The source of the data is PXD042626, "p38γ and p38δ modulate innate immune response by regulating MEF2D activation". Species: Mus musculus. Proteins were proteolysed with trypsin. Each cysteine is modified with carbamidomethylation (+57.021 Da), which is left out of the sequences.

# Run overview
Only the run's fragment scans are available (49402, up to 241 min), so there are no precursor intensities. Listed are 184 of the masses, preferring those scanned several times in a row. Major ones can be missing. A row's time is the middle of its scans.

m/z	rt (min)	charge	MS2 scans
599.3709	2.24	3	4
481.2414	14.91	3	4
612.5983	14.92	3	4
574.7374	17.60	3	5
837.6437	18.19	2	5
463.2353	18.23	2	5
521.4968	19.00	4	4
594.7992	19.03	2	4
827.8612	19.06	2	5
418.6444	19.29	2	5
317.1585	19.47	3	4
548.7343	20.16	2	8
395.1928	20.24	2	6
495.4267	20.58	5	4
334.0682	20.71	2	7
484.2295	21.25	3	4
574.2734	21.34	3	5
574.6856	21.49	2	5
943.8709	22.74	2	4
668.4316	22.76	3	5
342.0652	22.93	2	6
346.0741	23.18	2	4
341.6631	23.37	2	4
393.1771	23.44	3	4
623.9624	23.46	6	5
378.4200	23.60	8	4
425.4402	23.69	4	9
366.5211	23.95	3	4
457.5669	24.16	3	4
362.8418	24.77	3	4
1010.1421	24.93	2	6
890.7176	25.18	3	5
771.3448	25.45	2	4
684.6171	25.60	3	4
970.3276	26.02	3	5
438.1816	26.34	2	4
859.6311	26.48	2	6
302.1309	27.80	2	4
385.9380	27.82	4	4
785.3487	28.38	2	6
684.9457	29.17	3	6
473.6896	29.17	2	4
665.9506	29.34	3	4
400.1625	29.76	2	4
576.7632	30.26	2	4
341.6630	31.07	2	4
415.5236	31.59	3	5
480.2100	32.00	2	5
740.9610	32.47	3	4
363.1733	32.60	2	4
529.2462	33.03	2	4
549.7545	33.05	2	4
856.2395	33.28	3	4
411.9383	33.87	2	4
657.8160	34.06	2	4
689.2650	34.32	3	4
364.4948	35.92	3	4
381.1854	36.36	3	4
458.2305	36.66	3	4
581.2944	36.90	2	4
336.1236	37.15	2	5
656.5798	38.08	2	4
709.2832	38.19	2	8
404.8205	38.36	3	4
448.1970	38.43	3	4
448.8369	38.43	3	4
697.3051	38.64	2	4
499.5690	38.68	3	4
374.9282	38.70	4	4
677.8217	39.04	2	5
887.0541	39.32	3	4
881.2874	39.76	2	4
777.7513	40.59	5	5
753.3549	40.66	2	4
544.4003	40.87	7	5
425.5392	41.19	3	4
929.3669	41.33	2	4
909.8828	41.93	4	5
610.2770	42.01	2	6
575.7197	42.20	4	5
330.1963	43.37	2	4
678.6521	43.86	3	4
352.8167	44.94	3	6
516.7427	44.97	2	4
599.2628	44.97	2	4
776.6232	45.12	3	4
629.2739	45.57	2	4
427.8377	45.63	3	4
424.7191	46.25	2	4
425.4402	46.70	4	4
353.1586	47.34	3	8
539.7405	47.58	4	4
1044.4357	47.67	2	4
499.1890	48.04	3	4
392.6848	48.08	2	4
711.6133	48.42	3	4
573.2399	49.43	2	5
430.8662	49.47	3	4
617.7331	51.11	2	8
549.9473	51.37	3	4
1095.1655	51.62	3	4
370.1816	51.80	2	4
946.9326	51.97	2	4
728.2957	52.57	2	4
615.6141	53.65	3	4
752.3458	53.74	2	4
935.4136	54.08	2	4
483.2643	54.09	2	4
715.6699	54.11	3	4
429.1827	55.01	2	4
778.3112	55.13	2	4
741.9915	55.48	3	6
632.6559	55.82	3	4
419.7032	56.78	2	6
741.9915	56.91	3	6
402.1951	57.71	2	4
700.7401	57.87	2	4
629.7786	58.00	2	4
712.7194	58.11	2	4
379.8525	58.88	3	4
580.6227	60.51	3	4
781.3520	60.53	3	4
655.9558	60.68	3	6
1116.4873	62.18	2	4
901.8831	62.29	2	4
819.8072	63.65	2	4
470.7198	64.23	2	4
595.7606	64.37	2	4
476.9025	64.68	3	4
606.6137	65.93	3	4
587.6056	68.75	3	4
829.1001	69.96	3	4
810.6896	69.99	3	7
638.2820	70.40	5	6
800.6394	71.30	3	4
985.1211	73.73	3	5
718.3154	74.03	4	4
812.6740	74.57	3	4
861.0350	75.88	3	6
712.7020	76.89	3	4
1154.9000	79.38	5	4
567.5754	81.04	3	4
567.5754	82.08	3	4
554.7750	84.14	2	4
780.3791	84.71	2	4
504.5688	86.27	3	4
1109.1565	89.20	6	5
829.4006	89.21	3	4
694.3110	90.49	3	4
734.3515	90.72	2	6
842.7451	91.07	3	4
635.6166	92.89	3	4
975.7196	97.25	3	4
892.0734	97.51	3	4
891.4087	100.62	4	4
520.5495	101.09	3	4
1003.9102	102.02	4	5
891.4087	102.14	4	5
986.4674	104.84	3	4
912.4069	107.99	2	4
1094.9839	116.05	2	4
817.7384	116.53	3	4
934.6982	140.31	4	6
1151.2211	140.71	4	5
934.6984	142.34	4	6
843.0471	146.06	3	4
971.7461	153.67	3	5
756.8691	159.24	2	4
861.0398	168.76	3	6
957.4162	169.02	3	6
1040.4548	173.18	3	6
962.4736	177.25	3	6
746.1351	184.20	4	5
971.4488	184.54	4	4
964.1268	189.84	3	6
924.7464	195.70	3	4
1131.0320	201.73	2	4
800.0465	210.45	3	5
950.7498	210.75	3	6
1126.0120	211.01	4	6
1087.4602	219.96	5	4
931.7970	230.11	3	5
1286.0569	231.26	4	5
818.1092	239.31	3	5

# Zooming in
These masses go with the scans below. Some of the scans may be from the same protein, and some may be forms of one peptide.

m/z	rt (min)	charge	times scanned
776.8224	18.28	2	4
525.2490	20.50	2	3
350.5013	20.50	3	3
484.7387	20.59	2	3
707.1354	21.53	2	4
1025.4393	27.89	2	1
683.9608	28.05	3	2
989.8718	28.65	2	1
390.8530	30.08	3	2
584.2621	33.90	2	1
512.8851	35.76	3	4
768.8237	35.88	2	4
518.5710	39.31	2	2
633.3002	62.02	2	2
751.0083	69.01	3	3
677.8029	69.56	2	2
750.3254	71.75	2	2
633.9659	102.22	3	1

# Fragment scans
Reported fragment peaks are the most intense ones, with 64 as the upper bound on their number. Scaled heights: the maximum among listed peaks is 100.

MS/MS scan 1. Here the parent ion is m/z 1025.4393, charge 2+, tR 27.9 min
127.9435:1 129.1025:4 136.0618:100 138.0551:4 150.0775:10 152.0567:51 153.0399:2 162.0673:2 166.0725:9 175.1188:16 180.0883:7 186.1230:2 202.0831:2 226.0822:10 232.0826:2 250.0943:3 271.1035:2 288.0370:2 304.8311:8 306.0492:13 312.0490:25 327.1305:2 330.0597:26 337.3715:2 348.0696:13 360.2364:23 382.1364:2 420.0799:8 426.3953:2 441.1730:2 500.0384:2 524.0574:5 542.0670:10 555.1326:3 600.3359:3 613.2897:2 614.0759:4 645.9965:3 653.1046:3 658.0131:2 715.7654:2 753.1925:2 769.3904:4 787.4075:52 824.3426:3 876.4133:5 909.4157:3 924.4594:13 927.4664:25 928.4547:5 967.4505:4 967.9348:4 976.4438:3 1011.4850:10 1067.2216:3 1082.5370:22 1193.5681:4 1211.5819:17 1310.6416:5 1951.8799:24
Peak annotations:
175.1188 → y1
202.0831 → b2
271.1035 → b3-H3PO4
360.2364 → y3
715.7654 → b13-NH3²⁺
769.3904 → y7-H2O
787.4075 → y7
924.4594 → y8
976.4438 → parent-H3PO4²⁺
1011.4850 → y9
1082.5370 → y10
1193.5681 → y11-H2O
1211.5819 → y11
1310.6416 → y12
Putative peptide: SNS[Phospho]QENVEASHPSQDGKR
ID confidence: probable
Not ruled out: S[Phospho]NSQENVEASHPSQDGKR [unlikely]
The fragments leave the site open.
Source protein: Amyloid-beta A4 precursor protein-binding family A member 1 (Apba1, B2RUJ5)

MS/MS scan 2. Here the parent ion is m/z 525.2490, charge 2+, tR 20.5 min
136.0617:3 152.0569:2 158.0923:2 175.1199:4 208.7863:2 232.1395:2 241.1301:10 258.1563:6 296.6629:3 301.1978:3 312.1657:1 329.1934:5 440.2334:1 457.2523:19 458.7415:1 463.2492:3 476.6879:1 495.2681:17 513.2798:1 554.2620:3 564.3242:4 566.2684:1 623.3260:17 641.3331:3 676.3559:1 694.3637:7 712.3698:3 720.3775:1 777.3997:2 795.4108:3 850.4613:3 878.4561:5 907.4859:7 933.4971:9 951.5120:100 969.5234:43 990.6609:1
Peak annotations:
158.0923 → y1-NH3
175.1199 → y1
232.1395 → y2
241.1301 → b2-NH3
258.1563 → b2
296.6629 → b6-H3PO4²⁺
301.1978 → a3
312.1657 → b3-NH3
329.1934 → b3
457.2523 → y4
495.2681 → b5-H3PO4
623.3260 → y6-H3PO4
694.3637 → y7-H3PO4
720.3775 → b7-H3PO4
777.3997 → b8-H3PO4
850.4613 → y8-H3PO4
Putative peptide: TRAPS[Phospho]PQGR
ID confidence: confident
Source protein: Ubiquitin carboxyl-terminal hydrolase MINDY-1 (Mindy1, Q76LS9)

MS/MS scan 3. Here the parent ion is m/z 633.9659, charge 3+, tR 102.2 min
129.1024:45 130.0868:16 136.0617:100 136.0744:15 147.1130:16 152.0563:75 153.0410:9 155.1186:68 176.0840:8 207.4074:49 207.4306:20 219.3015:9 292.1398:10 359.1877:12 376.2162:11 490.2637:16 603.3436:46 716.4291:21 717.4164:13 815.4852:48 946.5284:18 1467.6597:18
Peak annotations:
129.1024 → y1-H2O
130.0868 → y1-NH3
147.1130 → y1
292.1398 → int(PGH)
359.1877 → y3-NH3
376.2162 → y3
490.2637 → y4
603.3436 → y5
716.4291 → y6
815.4852 → y7
946.5284 → y8
Putative peptide: IS[Phospho]SKS[Phospho]PGHMVILNQTK
ID confidence: possible
Not ruled out: ISS[Phospho]KS[Phospho]PGHMVILNQTK [possible]; IS[Phospho]S[Phospho]KSPGHMVILNQTK [unlikely]
The fragments leave the site open.
Source protein: SAFB-like transcription modulator (Sltm, Q8CH25)

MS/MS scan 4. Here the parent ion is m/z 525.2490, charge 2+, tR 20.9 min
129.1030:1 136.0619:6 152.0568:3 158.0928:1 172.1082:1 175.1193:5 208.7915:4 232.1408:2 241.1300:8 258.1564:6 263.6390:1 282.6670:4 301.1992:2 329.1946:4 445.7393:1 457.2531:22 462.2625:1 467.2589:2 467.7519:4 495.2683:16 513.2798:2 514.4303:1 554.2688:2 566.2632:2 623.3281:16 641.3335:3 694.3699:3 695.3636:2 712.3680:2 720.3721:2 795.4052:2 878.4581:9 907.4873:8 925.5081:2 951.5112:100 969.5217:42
Same precursor as scan 2 and at about the same time. Recurring here: that scan's b2, b3, y1, y2 and y4.
Peak annotations:
158.0928 → y1-NH3
175.1193 → y1
232.1408 → y2
241.1300 → b2-NH3
258.1564 → b2
263.6390 → y5-H3PO4²⁺
301.1992 → a3
329.1946 → b3
457.2531 → y4
495.2683 → b5-H3PO4
623.3281 → y6-H3PO4
694.3699 → y7-H3PO4
Putative peptide: TRAPS[Phospho]PQGR
ID confidence: confident
Source protein: Ubiquitin carboxyl-terminal hydrolase MINDY-1 (Mindy1, Q76LS9)

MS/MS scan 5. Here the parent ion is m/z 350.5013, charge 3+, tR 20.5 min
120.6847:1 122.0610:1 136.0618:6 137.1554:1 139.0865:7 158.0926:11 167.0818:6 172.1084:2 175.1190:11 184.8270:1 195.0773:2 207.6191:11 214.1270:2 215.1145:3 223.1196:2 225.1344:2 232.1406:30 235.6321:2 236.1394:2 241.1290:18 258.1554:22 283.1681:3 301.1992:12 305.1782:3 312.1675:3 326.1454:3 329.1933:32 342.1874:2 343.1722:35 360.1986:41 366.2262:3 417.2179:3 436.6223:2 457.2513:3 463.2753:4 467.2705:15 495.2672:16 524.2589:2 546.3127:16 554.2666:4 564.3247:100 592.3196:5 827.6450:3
Same neutral mass as scan 2, at another charge and at about the same time. Recurring here: that scan's b2, b3, y1, y2 and y4.
Peak annotations:
158.0926 → y1-NH3
175.1190 → y1
215.1145 → y2-NH3
232.1406 → y2
241.1290 → b2-NH3
258.1554 → b2
301.1992 → a3
312.1675 → b3-NH3
329.1933 → b3
342.1874 → y3-H2O
343.1722 → y3-NH3
360.1986 → y3
457.2513 → y4
495.2672 → b5-H3PO4
592.3196 → b6-H3PO4
Putative peptide: TRAPS[Phospho]PQGR
ID confidence: confident
Source protein: Ubiquitin carboxyl-terminal hydrolase MINDY-1 (Mindy1, Q76LS9)

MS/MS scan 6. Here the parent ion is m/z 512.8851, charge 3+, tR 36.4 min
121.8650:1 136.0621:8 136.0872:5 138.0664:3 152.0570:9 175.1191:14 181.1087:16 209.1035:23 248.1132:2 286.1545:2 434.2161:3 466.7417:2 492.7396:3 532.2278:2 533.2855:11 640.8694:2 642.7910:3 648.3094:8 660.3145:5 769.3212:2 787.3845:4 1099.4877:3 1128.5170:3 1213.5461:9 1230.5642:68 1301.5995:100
Peak annotations:
175.1191 → y1
181.1087 → a2
209.1035 → b2
248.1132 → b3-H2O
286.1545 → y2-NH3
434.2161 → y3
466.7417 → y7²⁺
533.2855 → y4
648.3094 → y5
787.3845 → y6-NH3
1099.4877 → y8
1230.5642 → y11-H3PO4
1301.5995 → y12-H3PO4
Putative peptide: HAGGDS[Phospho]QRDVMQR
ID confidence: confident
Source protein: N-acetylgalactosaminyltransferase 7 (Galnt7, Q80VA0)

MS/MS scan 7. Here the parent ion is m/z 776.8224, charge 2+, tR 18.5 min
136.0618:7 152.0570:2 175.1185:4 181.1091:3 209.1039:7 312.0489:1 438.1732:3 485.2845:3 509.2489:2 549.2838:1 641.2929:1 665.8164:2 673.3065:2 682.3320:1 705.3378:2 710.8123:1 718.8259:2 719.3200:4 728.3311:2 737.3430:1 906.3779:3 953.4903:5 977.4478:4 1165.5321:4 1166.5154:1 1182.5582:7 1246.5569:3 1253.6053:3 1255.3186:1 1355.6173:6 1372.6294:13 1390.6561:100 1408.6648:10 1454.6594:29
Compared with scan 6, the neutral mass is about 16.00 Da heavier. Shared peaks include scan 6's b2 and y1. Shifted by that mass: that scan's y4 to 549.2838.
Peak annotations:
175.1185 → y1
181.1091 → a2
209.1039 → b2
438.1732 → b5
485.2845 → y4-CH4SO
509.2489 → y8-H3PO4²⁺
549.2838 → y4
906.3779 → b9-H3PO4
1246.5569 → y11-H3PO4
Putative peptide: HAGGDS[Phospho]QRDVM[Oxidation]QR
ID confidence: probable
Source protein: N-acetylgalactosaminyltransferase 7 (Galnt7, Q80VA0)

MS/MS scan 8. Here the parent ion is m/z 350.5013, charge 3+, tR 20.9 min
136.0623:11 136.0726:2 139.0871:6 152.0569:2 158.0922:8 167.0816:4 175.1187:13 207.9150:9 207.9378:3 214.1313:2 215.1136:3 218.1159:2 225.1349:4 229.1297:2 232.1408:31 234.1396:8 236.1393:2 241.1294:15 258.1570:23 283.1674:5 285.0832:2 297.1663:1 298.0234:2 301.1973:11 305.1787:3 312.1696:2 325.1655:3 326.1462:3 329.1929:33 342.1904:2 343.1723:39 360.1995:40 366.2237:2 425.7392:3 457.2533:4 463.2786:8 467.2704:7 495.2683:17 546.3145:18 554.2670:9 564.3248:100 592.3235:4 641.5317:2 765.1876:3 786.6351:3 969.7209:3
Same precursor as scan 5 and at about the same time. The peaks in common include scan 5's b2, b3, y1, y2, y3 and y4.
Peak annotations:
158.0922 → y1-NH3
175.1187 → y1
214.1313 → y2-H2O
215.1136 → y2-NH3
229.1297 → y4²⁺
232.1408 → y2
241.1294 → b2-NH3
258.1570 → b2
301.1973 → a3
312.1696 → b3-NH3
329.1929 → b3
342.1904 → y3-H2O
343.1723 → y3-NH3
360.1995 → y3
425.7392 → y8-H3PO4²⁺
457.2533 → y4
495.2683 → b5-H3PO4
592.3235 → b6-H3PO4
Putative peptide: TRAPS[Phospho]PQGR
ID confidence: confident
Source protein: Ubiquitin carboxyl-terminal hydrolase MINDY-1 (Mindy1, Q76LS9)

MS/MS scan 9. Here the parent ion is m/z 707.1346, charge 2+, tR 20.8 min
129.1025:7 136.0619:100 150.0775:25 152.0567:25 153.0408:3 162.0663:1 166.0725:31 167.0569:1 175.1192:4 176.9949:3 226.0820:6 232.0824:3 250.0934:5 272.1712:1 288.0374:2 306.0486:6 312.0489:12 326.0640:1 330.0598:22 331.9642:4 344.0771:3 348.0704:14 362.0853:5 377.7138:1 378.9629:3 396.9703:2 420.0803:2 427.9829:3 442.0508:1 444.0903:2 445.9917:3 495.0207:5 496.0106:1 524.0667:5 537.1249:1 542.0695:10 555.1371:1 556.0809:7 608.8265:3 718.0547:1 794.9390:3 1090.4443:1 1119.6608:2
Peak annotations: -
Putative peptide: unidentified

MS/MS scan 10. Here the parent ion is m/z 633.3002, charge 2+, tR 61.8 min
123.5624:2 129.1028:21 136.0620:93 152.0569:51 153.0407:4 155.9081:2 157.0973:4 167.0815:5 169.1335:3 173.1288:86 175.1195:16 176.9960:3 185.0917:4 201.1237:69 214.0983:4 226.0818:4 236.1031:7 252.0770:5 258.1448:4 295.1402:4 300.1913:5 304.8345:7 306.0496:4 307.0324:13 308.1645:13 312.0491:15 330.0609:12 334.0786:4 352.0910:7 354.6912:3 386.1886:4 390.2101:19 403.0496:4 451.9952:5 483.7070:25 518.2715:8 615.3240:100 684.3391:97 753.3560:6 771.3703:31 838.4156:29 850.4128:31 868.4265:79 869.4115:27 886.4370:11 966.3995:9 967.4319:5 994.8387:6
Peak annotations:
157.0973 → int(PS-CO)
167.0815 → int(PS-H2O)
173.1288 → a2
175.1195 → y1
185.0917 → int(PS)
201.1237 → b2
300.1913 → b3
308.1645 → y5²⁺
334.0786 → int(PSS[Phospho]-H2O)
352.0910 → int(PSS[Phospho])
386.1886 → y7-H3PO4²⁺
390.2101 → y3
483.7070 → y8²⁺
518.2715 → y4
615.3240 → y5
684.3391 → y6-H3PO4
771.3703 → y7-H3PO4
868.4265 → y8-H3PO4
966.3995 → y8
Putative peptide: SIVPSS[Phospho]PQSQR
ID confidence: probable
Source protein: Stromal interaction molecule 2 (Stim2, P83093)

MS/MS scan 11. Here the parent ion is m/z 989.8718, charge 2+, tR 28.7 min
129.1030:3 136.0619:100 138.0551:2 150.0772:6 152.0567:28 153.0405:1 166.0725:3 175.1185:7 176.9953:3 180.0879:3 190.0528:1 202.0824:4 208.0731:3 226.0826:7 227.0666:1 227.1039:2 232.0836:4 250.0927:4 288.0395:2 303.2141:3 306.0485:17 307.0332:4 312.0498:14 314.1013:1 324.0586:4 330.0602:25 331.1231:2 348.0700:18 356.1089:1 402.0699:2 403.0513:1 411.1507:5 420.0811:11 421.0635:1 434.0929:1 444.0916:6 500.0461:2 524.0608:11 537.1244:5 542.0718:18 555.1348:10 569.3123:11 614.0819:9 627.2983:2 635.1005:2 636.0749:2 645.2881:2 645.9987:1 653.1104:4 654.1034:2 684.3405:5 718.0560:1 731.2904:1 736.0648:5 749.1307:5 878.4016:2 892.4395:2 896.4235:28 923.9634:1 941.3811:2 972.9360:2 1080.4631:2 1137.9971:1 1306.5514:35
Peak annotations:
175.1185 → y1
202.0824 → b2
303.2141 → y2
314.1013 → b3-NH3
331.1231 → b3
569.3123 → y4
684.3405 → y5
878.4016 → y7-H2O
896.4235 → y7
1080.4631 → y9-H3PO4
1306.5514 → y11-H3PO4
Putative peptide: SNEEDPES[Phospho]DPDDHEKR
ID confidence: confident
Source protein: Intron Large complex component GCFC2 (Gcfc2, Q8BKT3)

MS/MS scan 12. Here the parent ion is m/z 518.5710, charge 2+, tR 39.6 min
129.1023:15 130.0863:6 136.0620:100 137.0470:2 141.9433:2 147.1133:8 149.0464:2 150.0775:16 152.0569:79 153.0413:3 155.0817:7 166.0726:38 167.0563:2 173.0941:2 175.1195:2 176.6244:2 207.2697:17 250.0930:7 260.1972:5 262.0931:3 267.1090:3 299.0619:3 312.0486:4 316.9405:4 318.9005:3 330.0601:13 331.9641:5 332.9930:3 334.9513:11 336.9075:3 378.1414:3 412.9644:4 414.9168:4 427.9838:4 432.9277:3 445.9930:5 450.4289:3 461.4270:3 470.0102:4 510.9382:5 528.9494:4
Peak annotations: -
Putative peptide: not identified

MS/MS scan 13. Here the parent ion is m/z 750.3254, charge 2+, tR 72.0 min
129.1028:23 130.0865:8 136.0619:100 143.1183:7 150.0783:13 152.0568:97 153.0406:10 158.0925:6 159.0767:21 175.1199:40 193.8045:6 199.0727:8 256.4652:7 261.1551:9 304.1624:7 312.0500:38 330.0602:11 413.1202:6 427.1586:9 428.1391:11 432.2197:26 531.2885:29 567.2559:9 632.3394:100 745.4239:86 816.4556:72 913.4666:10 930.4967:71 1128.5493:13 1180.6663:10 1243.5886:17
Peak annotations:
158.0925 → y1-NH3
159.0767 → b2
175.1199 → y1
304.1624 → y2
432.2197 → y3
531.2885 → y4
632.3394 → y5
745.4239 → y6
816.4556 → y7
913.4666 → y8-NH3
930.4967 → y8
1128.5493 → y10-H3PO4
1243.5886 → y11-H3PO4
Putative peptide: SADS[Phospho]ENALTVQER
ID confidence: confident
Source protein: Mitogen-activated protein kinase kinase kinase 3 (Map3k3, Q61084)

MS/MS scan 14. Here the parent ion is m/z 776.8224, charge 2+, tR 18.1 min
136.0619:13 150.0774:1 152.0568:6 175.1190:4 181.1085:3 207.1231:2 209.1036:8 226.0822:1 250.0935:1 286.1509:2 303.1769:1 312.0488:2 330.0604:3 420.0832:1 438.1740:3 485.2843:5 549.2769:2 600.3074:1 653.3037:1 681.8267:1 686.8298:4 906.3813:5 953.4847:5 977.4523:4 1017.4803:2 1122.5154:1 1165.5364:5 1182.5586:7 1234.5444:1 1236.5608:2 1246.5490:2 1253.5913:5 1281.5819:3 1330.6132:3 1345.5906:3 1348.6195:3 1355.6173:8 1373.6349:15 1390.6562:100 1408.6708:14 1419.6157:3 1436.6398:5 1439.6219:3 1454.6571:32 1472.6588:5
The same precursor as scan 7 and at about the same time. The peaks in common include scan 7's b2, b5, y1 and y4.
Peak annotations:
175.1190 → y1
181.1085 → a2
209.1036 → b2
286.1509 → y2-NH3
303.1769 → y2
438.1740 → b5
485.2843 → y4-CH4SO
549.2769 → y4
600.3074 → y5-CH4SO
906.3813 → b9-H3PO4
1017.4803 → y8-H3PO4
1246.5490 → y11-H3PO4
Putative peptide: HAGGDS[Phospho]QRDVM[Oxidation]QR
ID confidence: probable
Source protein: N-acetylgalactosaminyltransferase 7 (Galnt7, Q80VA0)

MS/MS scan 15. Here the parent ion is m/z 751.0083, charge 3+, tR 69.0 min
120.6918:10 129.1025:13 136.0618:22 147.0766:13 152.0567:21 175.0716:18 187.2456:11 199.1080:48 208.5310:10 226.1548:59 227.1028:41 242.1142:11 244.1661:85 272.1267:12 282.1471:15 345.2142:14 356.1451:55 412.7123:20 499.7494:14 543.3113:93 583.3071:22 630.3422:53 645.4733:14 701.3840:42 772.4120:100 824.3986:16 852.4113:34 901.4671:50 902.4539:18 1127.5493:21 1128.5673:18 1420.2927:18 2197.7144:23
Peak annotations:
129.1025 → y1-H2O
147.0766 → a2
175.0716 → b2
199.1080 → int(PT)
226.1548 → y2-H2O
227.1028 → int(EP)
244.1661 → y2
272.1267 → b3
345.2142 → y3
356.1451 → int(EPE)
543.3113 → y5
583.3071 → int(PKEEV)
630.3422 → y6
701.3840 → y7
772.4120 → y8
901.4671 → y9
1127.5493 → y11
Putative peptide: SSPKEEVAS[Phospho]EPEEAASPTTPK
ID confidence: probable
Not ruled out: SS[Phospho]PKEEVASEPEEAASPTTPK [unlikely]
The fragments leave the site open.
Source protein: Nucleolar protein 56 (Nop56, Q9D6Z1)

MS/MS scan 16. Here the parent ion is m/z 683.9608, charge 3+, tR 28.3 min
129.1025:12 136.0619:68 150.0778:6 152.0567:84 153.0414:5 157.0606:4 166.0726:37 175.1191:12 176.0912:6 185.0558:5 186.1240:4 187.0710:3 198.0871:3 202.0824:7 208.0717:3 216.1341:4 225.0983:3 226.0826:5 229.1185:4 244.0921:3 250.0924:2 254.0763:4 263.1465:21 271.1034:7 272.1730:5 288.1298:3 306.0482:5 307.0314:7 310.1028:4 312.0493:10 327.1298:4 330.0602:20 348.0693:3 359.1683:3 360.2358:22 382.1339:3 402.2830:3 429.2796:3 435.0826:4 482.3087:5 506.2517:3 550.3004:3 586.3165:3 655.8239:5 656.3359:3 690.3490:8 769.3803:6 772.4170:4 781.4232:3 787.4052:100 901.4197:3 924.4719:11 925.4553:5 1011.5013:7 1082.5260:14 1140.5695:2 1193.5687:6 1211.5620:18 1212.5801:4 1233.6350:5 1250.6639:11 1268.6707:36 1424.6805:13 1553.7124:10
The same neutral mass as scan 1, at another charge and at about the same time. Recurring here: that scan's b2, y1, y3, y7, y8, y9, y10 and y11.
Peak annotations:
175.1191 → y1
185.0558 → b2-NH3
202.0824 → b2
271.1034 → b3-H3PO4
360.2358 → y3
506.2517 → y9²⁺
655.8239 → y12²⁺
690.3490 → y6
769.3803 → y7-H2O
787.4052 → y7
924.4719 → y8
1011.5013 → y9
1082.5260 → y10
1193.5687 → y11-H2O
1211.5620 → y11
1424.6805 → y13
1553.7124 → y14
Putative peptide: SNS[Phospho]QENVEASHPSQDGKR
ID confidence: confident
Source protein: Amyloid-beta A4 precursor protein-binding family A member 1 (Apba1, B2RUJ5)

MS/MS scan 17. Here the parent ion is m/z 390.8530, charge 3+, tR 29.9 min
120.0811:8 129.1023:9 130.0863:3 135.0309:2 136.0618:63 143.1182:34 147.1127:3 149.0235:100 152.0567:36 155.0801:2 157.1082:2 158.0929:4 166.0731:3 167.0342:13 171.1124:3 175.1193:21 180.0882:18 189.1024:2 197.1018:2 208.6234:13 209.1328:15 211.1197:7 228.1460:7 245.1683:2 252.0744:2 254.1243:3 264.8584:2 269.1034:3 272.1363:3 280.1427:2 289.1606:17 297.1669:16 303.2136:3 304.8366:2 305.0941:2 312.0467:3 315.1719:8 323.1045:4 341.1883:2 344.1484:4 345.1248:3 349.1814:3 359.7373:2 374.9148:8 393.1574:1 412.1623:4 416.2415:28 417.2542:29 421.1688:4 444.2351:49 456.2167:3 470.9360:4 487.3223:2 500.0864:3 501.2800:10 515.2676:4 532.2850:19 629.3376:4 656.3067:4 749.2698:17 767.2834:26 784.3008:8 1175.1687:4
Peak annotations:
120.0811 → F immonium
129.1023 → y1-H2O
130.0863 → y1-NH3
147.1127 → y1
209.1328 → y3²⁺
211.1197 → b2-NH3
228.1460 → b2
297.1669 → b3-H3PO4
303.2136 → y2
315.1719 → y5²⁺
417.2542 → y3
444.2351 → b4-H3PO4
532.2850 → y4
629.3376 → y5
Putative peptide: ARS[Phospho]FPDNRK
ID confidence: confident
Source protein: Mitogen-activated protein kinase kinase kinase 3 (Map3k3, Q61084)

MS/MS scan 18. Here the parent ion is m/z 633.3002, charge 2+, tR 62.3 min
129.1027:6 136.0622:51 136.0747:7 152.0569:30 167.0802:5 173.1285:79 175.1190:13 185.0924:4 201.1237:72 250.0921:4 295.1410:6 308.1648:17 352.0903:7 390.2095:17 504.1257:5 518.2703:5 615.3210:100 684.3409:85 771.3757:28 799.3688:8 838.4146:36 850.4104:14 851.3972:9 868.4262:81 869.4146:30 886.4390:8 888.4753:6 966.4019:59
The same precursor as scan 10 and at about the same time. Shared peaks include that scan's b2, y1, y3, y4, y5, y5²⁺ and y8.
Peak annotations:
167.0802 → int(PS-H2O)
173.1285 → a2
175.1190 → y1
185.0924 → int(PS)
201.1237 → b2
308.1648 → y5²⁺
352.0903 → int(PSS[Phospho])
390.2095 → y3
518.2703 → y4
615.3210 → y5
684.3409 → y6-H3PO4
771.3757 → y7-H3PO4
868.4262 → y8-H3PO4
966.4019 → y8
Putative peptide: SIVPSS[Phospho]PQSQR
ID confidence: probable
Source protein: Stromal interaction molecule 2 (Stim2, P83093)

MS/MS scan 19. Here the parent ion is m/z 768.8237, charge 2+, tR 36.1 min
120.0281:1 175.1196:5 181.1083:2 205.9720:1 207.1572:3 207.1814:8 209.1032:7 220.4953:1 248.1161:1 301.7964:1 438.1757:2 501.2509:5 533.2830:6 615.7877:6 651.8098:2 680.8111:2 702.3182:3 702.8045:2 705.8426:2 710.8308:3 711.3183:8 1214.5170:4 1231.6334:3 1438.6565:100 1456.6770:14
The same neutral mass as scan 6, in a different charge state and at about the same time. The peaks in common include that scan's b2, y1 and y4.
Peak annotations:
175.1196 → y1
181.1083 → a2
209.1032 → b2
248.1161 → b3-H2O
438.1757 → b5
501.2509 → y8-H3PO4²⁺
533.2830 → y4
615.7877 → y11-H3PO4²⁺
1214.5170 → y9
Putative peptide: HAGGDS[Phospho]QRDVMQR
ID confidence: probable
Source protein: N-acetylgalactosaminyltransferase 7 (Galnt7, Q80VA0)

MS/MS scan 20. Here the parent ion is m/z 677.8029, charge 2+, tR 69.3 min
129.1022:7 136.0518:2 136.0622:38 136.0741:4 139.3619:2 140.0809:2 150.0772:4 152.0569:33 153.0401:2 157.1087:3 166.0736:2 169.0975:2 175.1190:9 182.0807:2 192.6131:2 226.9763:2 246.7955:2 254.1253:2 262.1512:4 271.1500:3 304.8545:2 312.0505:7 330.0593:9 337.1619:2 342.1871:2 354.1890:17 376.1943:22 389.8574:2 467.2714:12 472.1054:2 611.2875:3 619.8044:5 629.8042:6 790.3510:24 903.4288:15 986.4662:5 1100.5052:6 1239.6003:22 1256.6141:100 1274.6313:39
Peak annotations:
157.1087 → y1-H2O
175.1190 → y1
254.1253 → b2-NH3
262.1512 → y2
271.1500 → b2
354.1890 → b3-H3PO4
376.1943 → y3
467.2714 → b4-H3PO4
790.3510 → y7
903.4288 → y8
986.4662 → y9-H3PO4
1100.5052 → y10-H3PO4
Putative peptide: RNT[Phospho]LPAMDNSR
ID confidence: confident
Source protein: GRB2-associated-binding protein 2 (Gab2, Q9Z1S8)

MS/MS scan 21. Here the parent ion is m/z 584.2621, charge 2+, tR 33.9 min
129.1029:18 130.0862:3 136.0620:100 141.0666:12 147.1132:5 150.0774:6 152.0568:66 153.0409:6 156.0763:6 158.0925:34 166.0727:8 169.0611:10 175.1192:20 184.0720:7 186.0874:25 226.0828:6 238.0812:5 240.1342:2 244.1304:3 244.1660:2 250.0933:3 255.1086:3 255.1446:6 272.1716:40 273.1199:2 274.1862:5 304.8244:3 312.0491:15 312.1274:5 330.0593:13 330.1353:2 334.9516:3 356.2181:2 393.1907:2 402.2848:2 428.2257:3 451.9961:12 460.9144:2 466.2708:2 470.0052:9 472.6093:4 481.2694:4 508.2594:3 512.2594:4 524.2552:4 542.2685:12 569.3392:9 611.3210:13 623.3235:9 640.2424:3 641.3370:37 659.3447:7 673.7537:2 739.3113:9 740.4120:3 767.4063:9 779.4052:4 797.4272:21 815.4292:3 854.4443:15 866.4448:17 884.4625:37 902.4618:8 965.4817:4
Peak annotations:
158.0925 → a2
169.0611 → b2-NH3
175.1192 → y1
186.0874 → b2
244.1304 → int(SGV)
255.1086 → b3-H2O
255.1446 → y2-NH3
272.1716 → y2
273.1199 → b3
312.1274 → b4-H2O
330.1353 → b4
428.2257 → y4-H3PO4
542.2685 → y5-H3PO4
640.2424 → y5
641.3370 → y6-H3PO4
739.3113 → y6
740.4120 → y7-H3PO4
797.4272 → y8-H3PO4
884.4625 → y9-H3PO4
Putative peptide: NASGVVNSS[Phospho]PR
ID confidence: likely
Not ruled out: NASGVVNS[Phospho]SPR [unlikely]
The fragments leave the site open.
Source protein: Macoilin (Maco1, Q7TQE6)

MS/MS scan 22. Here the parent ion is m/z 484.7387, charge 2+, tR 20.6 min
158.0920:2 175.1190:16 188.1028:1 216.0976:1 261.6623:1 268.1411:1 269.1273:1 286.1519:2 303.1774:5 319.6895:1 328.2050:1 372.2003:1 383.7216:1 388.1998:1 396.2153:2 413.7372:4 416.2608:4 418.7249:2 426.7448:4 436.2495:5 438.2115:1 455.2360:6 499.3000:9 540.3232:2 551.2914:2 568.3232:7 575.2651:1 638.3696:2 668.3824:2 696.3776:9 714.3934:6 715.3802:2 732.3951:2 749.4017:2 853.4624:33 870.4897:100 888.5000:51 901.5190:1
Peak annotations:
158.0920 → y1-NH3
175.1190 → y1
188.1028 → a2
216.0976 → b2
286.1519 → y2-NH3
303.1774 → y2
328.2050 → y5-H3PO4²⁺
372.2003 → b3
416.2608 → y3
455.2360 → b4-H3PO4
499.3000 → y4-H3PO4
568.3232 → b5-H3PO4
696.3776 → b6-H3PO4
Putative peptide: NTRT[Phospho]IQR
ID confidence: confident
Source protein: STE20-like serine/threonine-protein kinase (Slk, O54988)

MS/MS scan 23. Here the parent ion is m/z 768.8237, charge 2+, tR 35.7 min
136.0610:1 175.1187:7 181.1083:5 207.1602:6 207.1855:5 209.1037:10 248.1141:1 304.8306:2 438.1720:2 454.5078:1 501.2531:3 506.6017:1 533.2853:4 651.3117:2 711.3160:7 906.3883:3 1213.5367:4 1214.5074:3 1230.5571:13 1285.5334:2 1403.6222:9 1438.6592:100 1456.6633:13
The same precursor as scan 19 and at about the same time. Shared peaks include scan 19's b2, b5, y1, y4 and y9.
Peak annotations:
175.1187 → y1
181.1083 → a2
209.1037 → b2
248.1141 → b3-H2O
438.1720 → b5
501.2531 → y8-H3PO4²⁺
533.2853 → y4
906.3883 → b9-H3PO4
1214.5074 → y9
1230.5571 → y11-H3PO4
Putative peptide: HAGGDS[Phospho]QRDVMQR
ID confidence: confident
Source protein: N-acetylgalactosaminyltransferase 7 (Galnt7, Q80VA0)

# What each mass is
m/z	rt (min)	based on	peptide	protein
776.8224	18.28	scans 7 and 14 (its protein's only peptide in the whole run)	HAGGDS[Phospho]QRDVM[Oxidation]QR	Galnt7 (rests on one peptide)
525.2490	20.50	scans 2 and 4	TRAPS[Phospho]PQGR	Mindy1
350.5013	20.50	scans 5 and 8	TRAPS[Phospho]PQGR	Mindy1
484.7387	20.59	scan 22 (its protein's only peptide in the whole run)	NTRT[Phospho]IQR	Slk (rests on one peptide)
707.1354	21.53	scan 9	no label	-
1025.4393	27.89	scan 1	SNS[Phospho]QENVEASHPSQDGKR (site uncertain)	Apba1
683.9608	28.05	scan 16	SNS[Phospho]QENVEASHPSQDGKR	Apba1
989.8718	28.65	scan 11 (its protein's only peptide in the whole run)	SNEEDPES[Phospho]DPDDHEKR	Gcfc2 (rests on one peptide)
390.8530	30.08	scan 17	ARS[Phospho]FPDNRK	Map3k3
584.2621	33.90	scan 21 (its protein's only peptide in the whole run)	NASGVVNSS[Phospho]PR (site uncertain)	Maco1 (rests on one peptide)
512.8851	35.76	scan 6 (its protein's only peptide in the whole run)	HAGGDS[Phospho]QRDVMQR	Galnt7 (rests on one peptide)
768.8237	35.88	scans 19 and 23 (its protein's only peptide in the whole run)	HAGGDS[Phospho]QRDVMQR	Galnt7 (rests on one peptide)
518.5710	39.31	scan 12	no label	-
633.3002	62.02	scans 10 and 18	SIVPSS[Phospho]PQSQR	Stim2
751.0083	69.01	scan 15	SSPKEEVAS[Phospho]EPEEAASPTTPK (site uncertain)	Nop56
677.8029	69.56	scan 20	RNT[Phospho]LPAMDNSR	Gab2
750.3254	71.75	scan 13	SADS[Phospho]ENALTVQER	Map3k3
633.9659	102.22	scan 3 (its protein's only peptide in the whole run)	IS[Phospho]SKS[Phospho]PGHMVILNQTK (site uncertain)	Sltm (rests on one peptide)

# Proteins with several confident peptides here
- Scans 13 and 17: 2 peptides of Mitogen-activated protein kinase kinase kinase 3 (Map3k3, Q61084). These scans cover residues 248-256 and 337-349 of its 626 residues.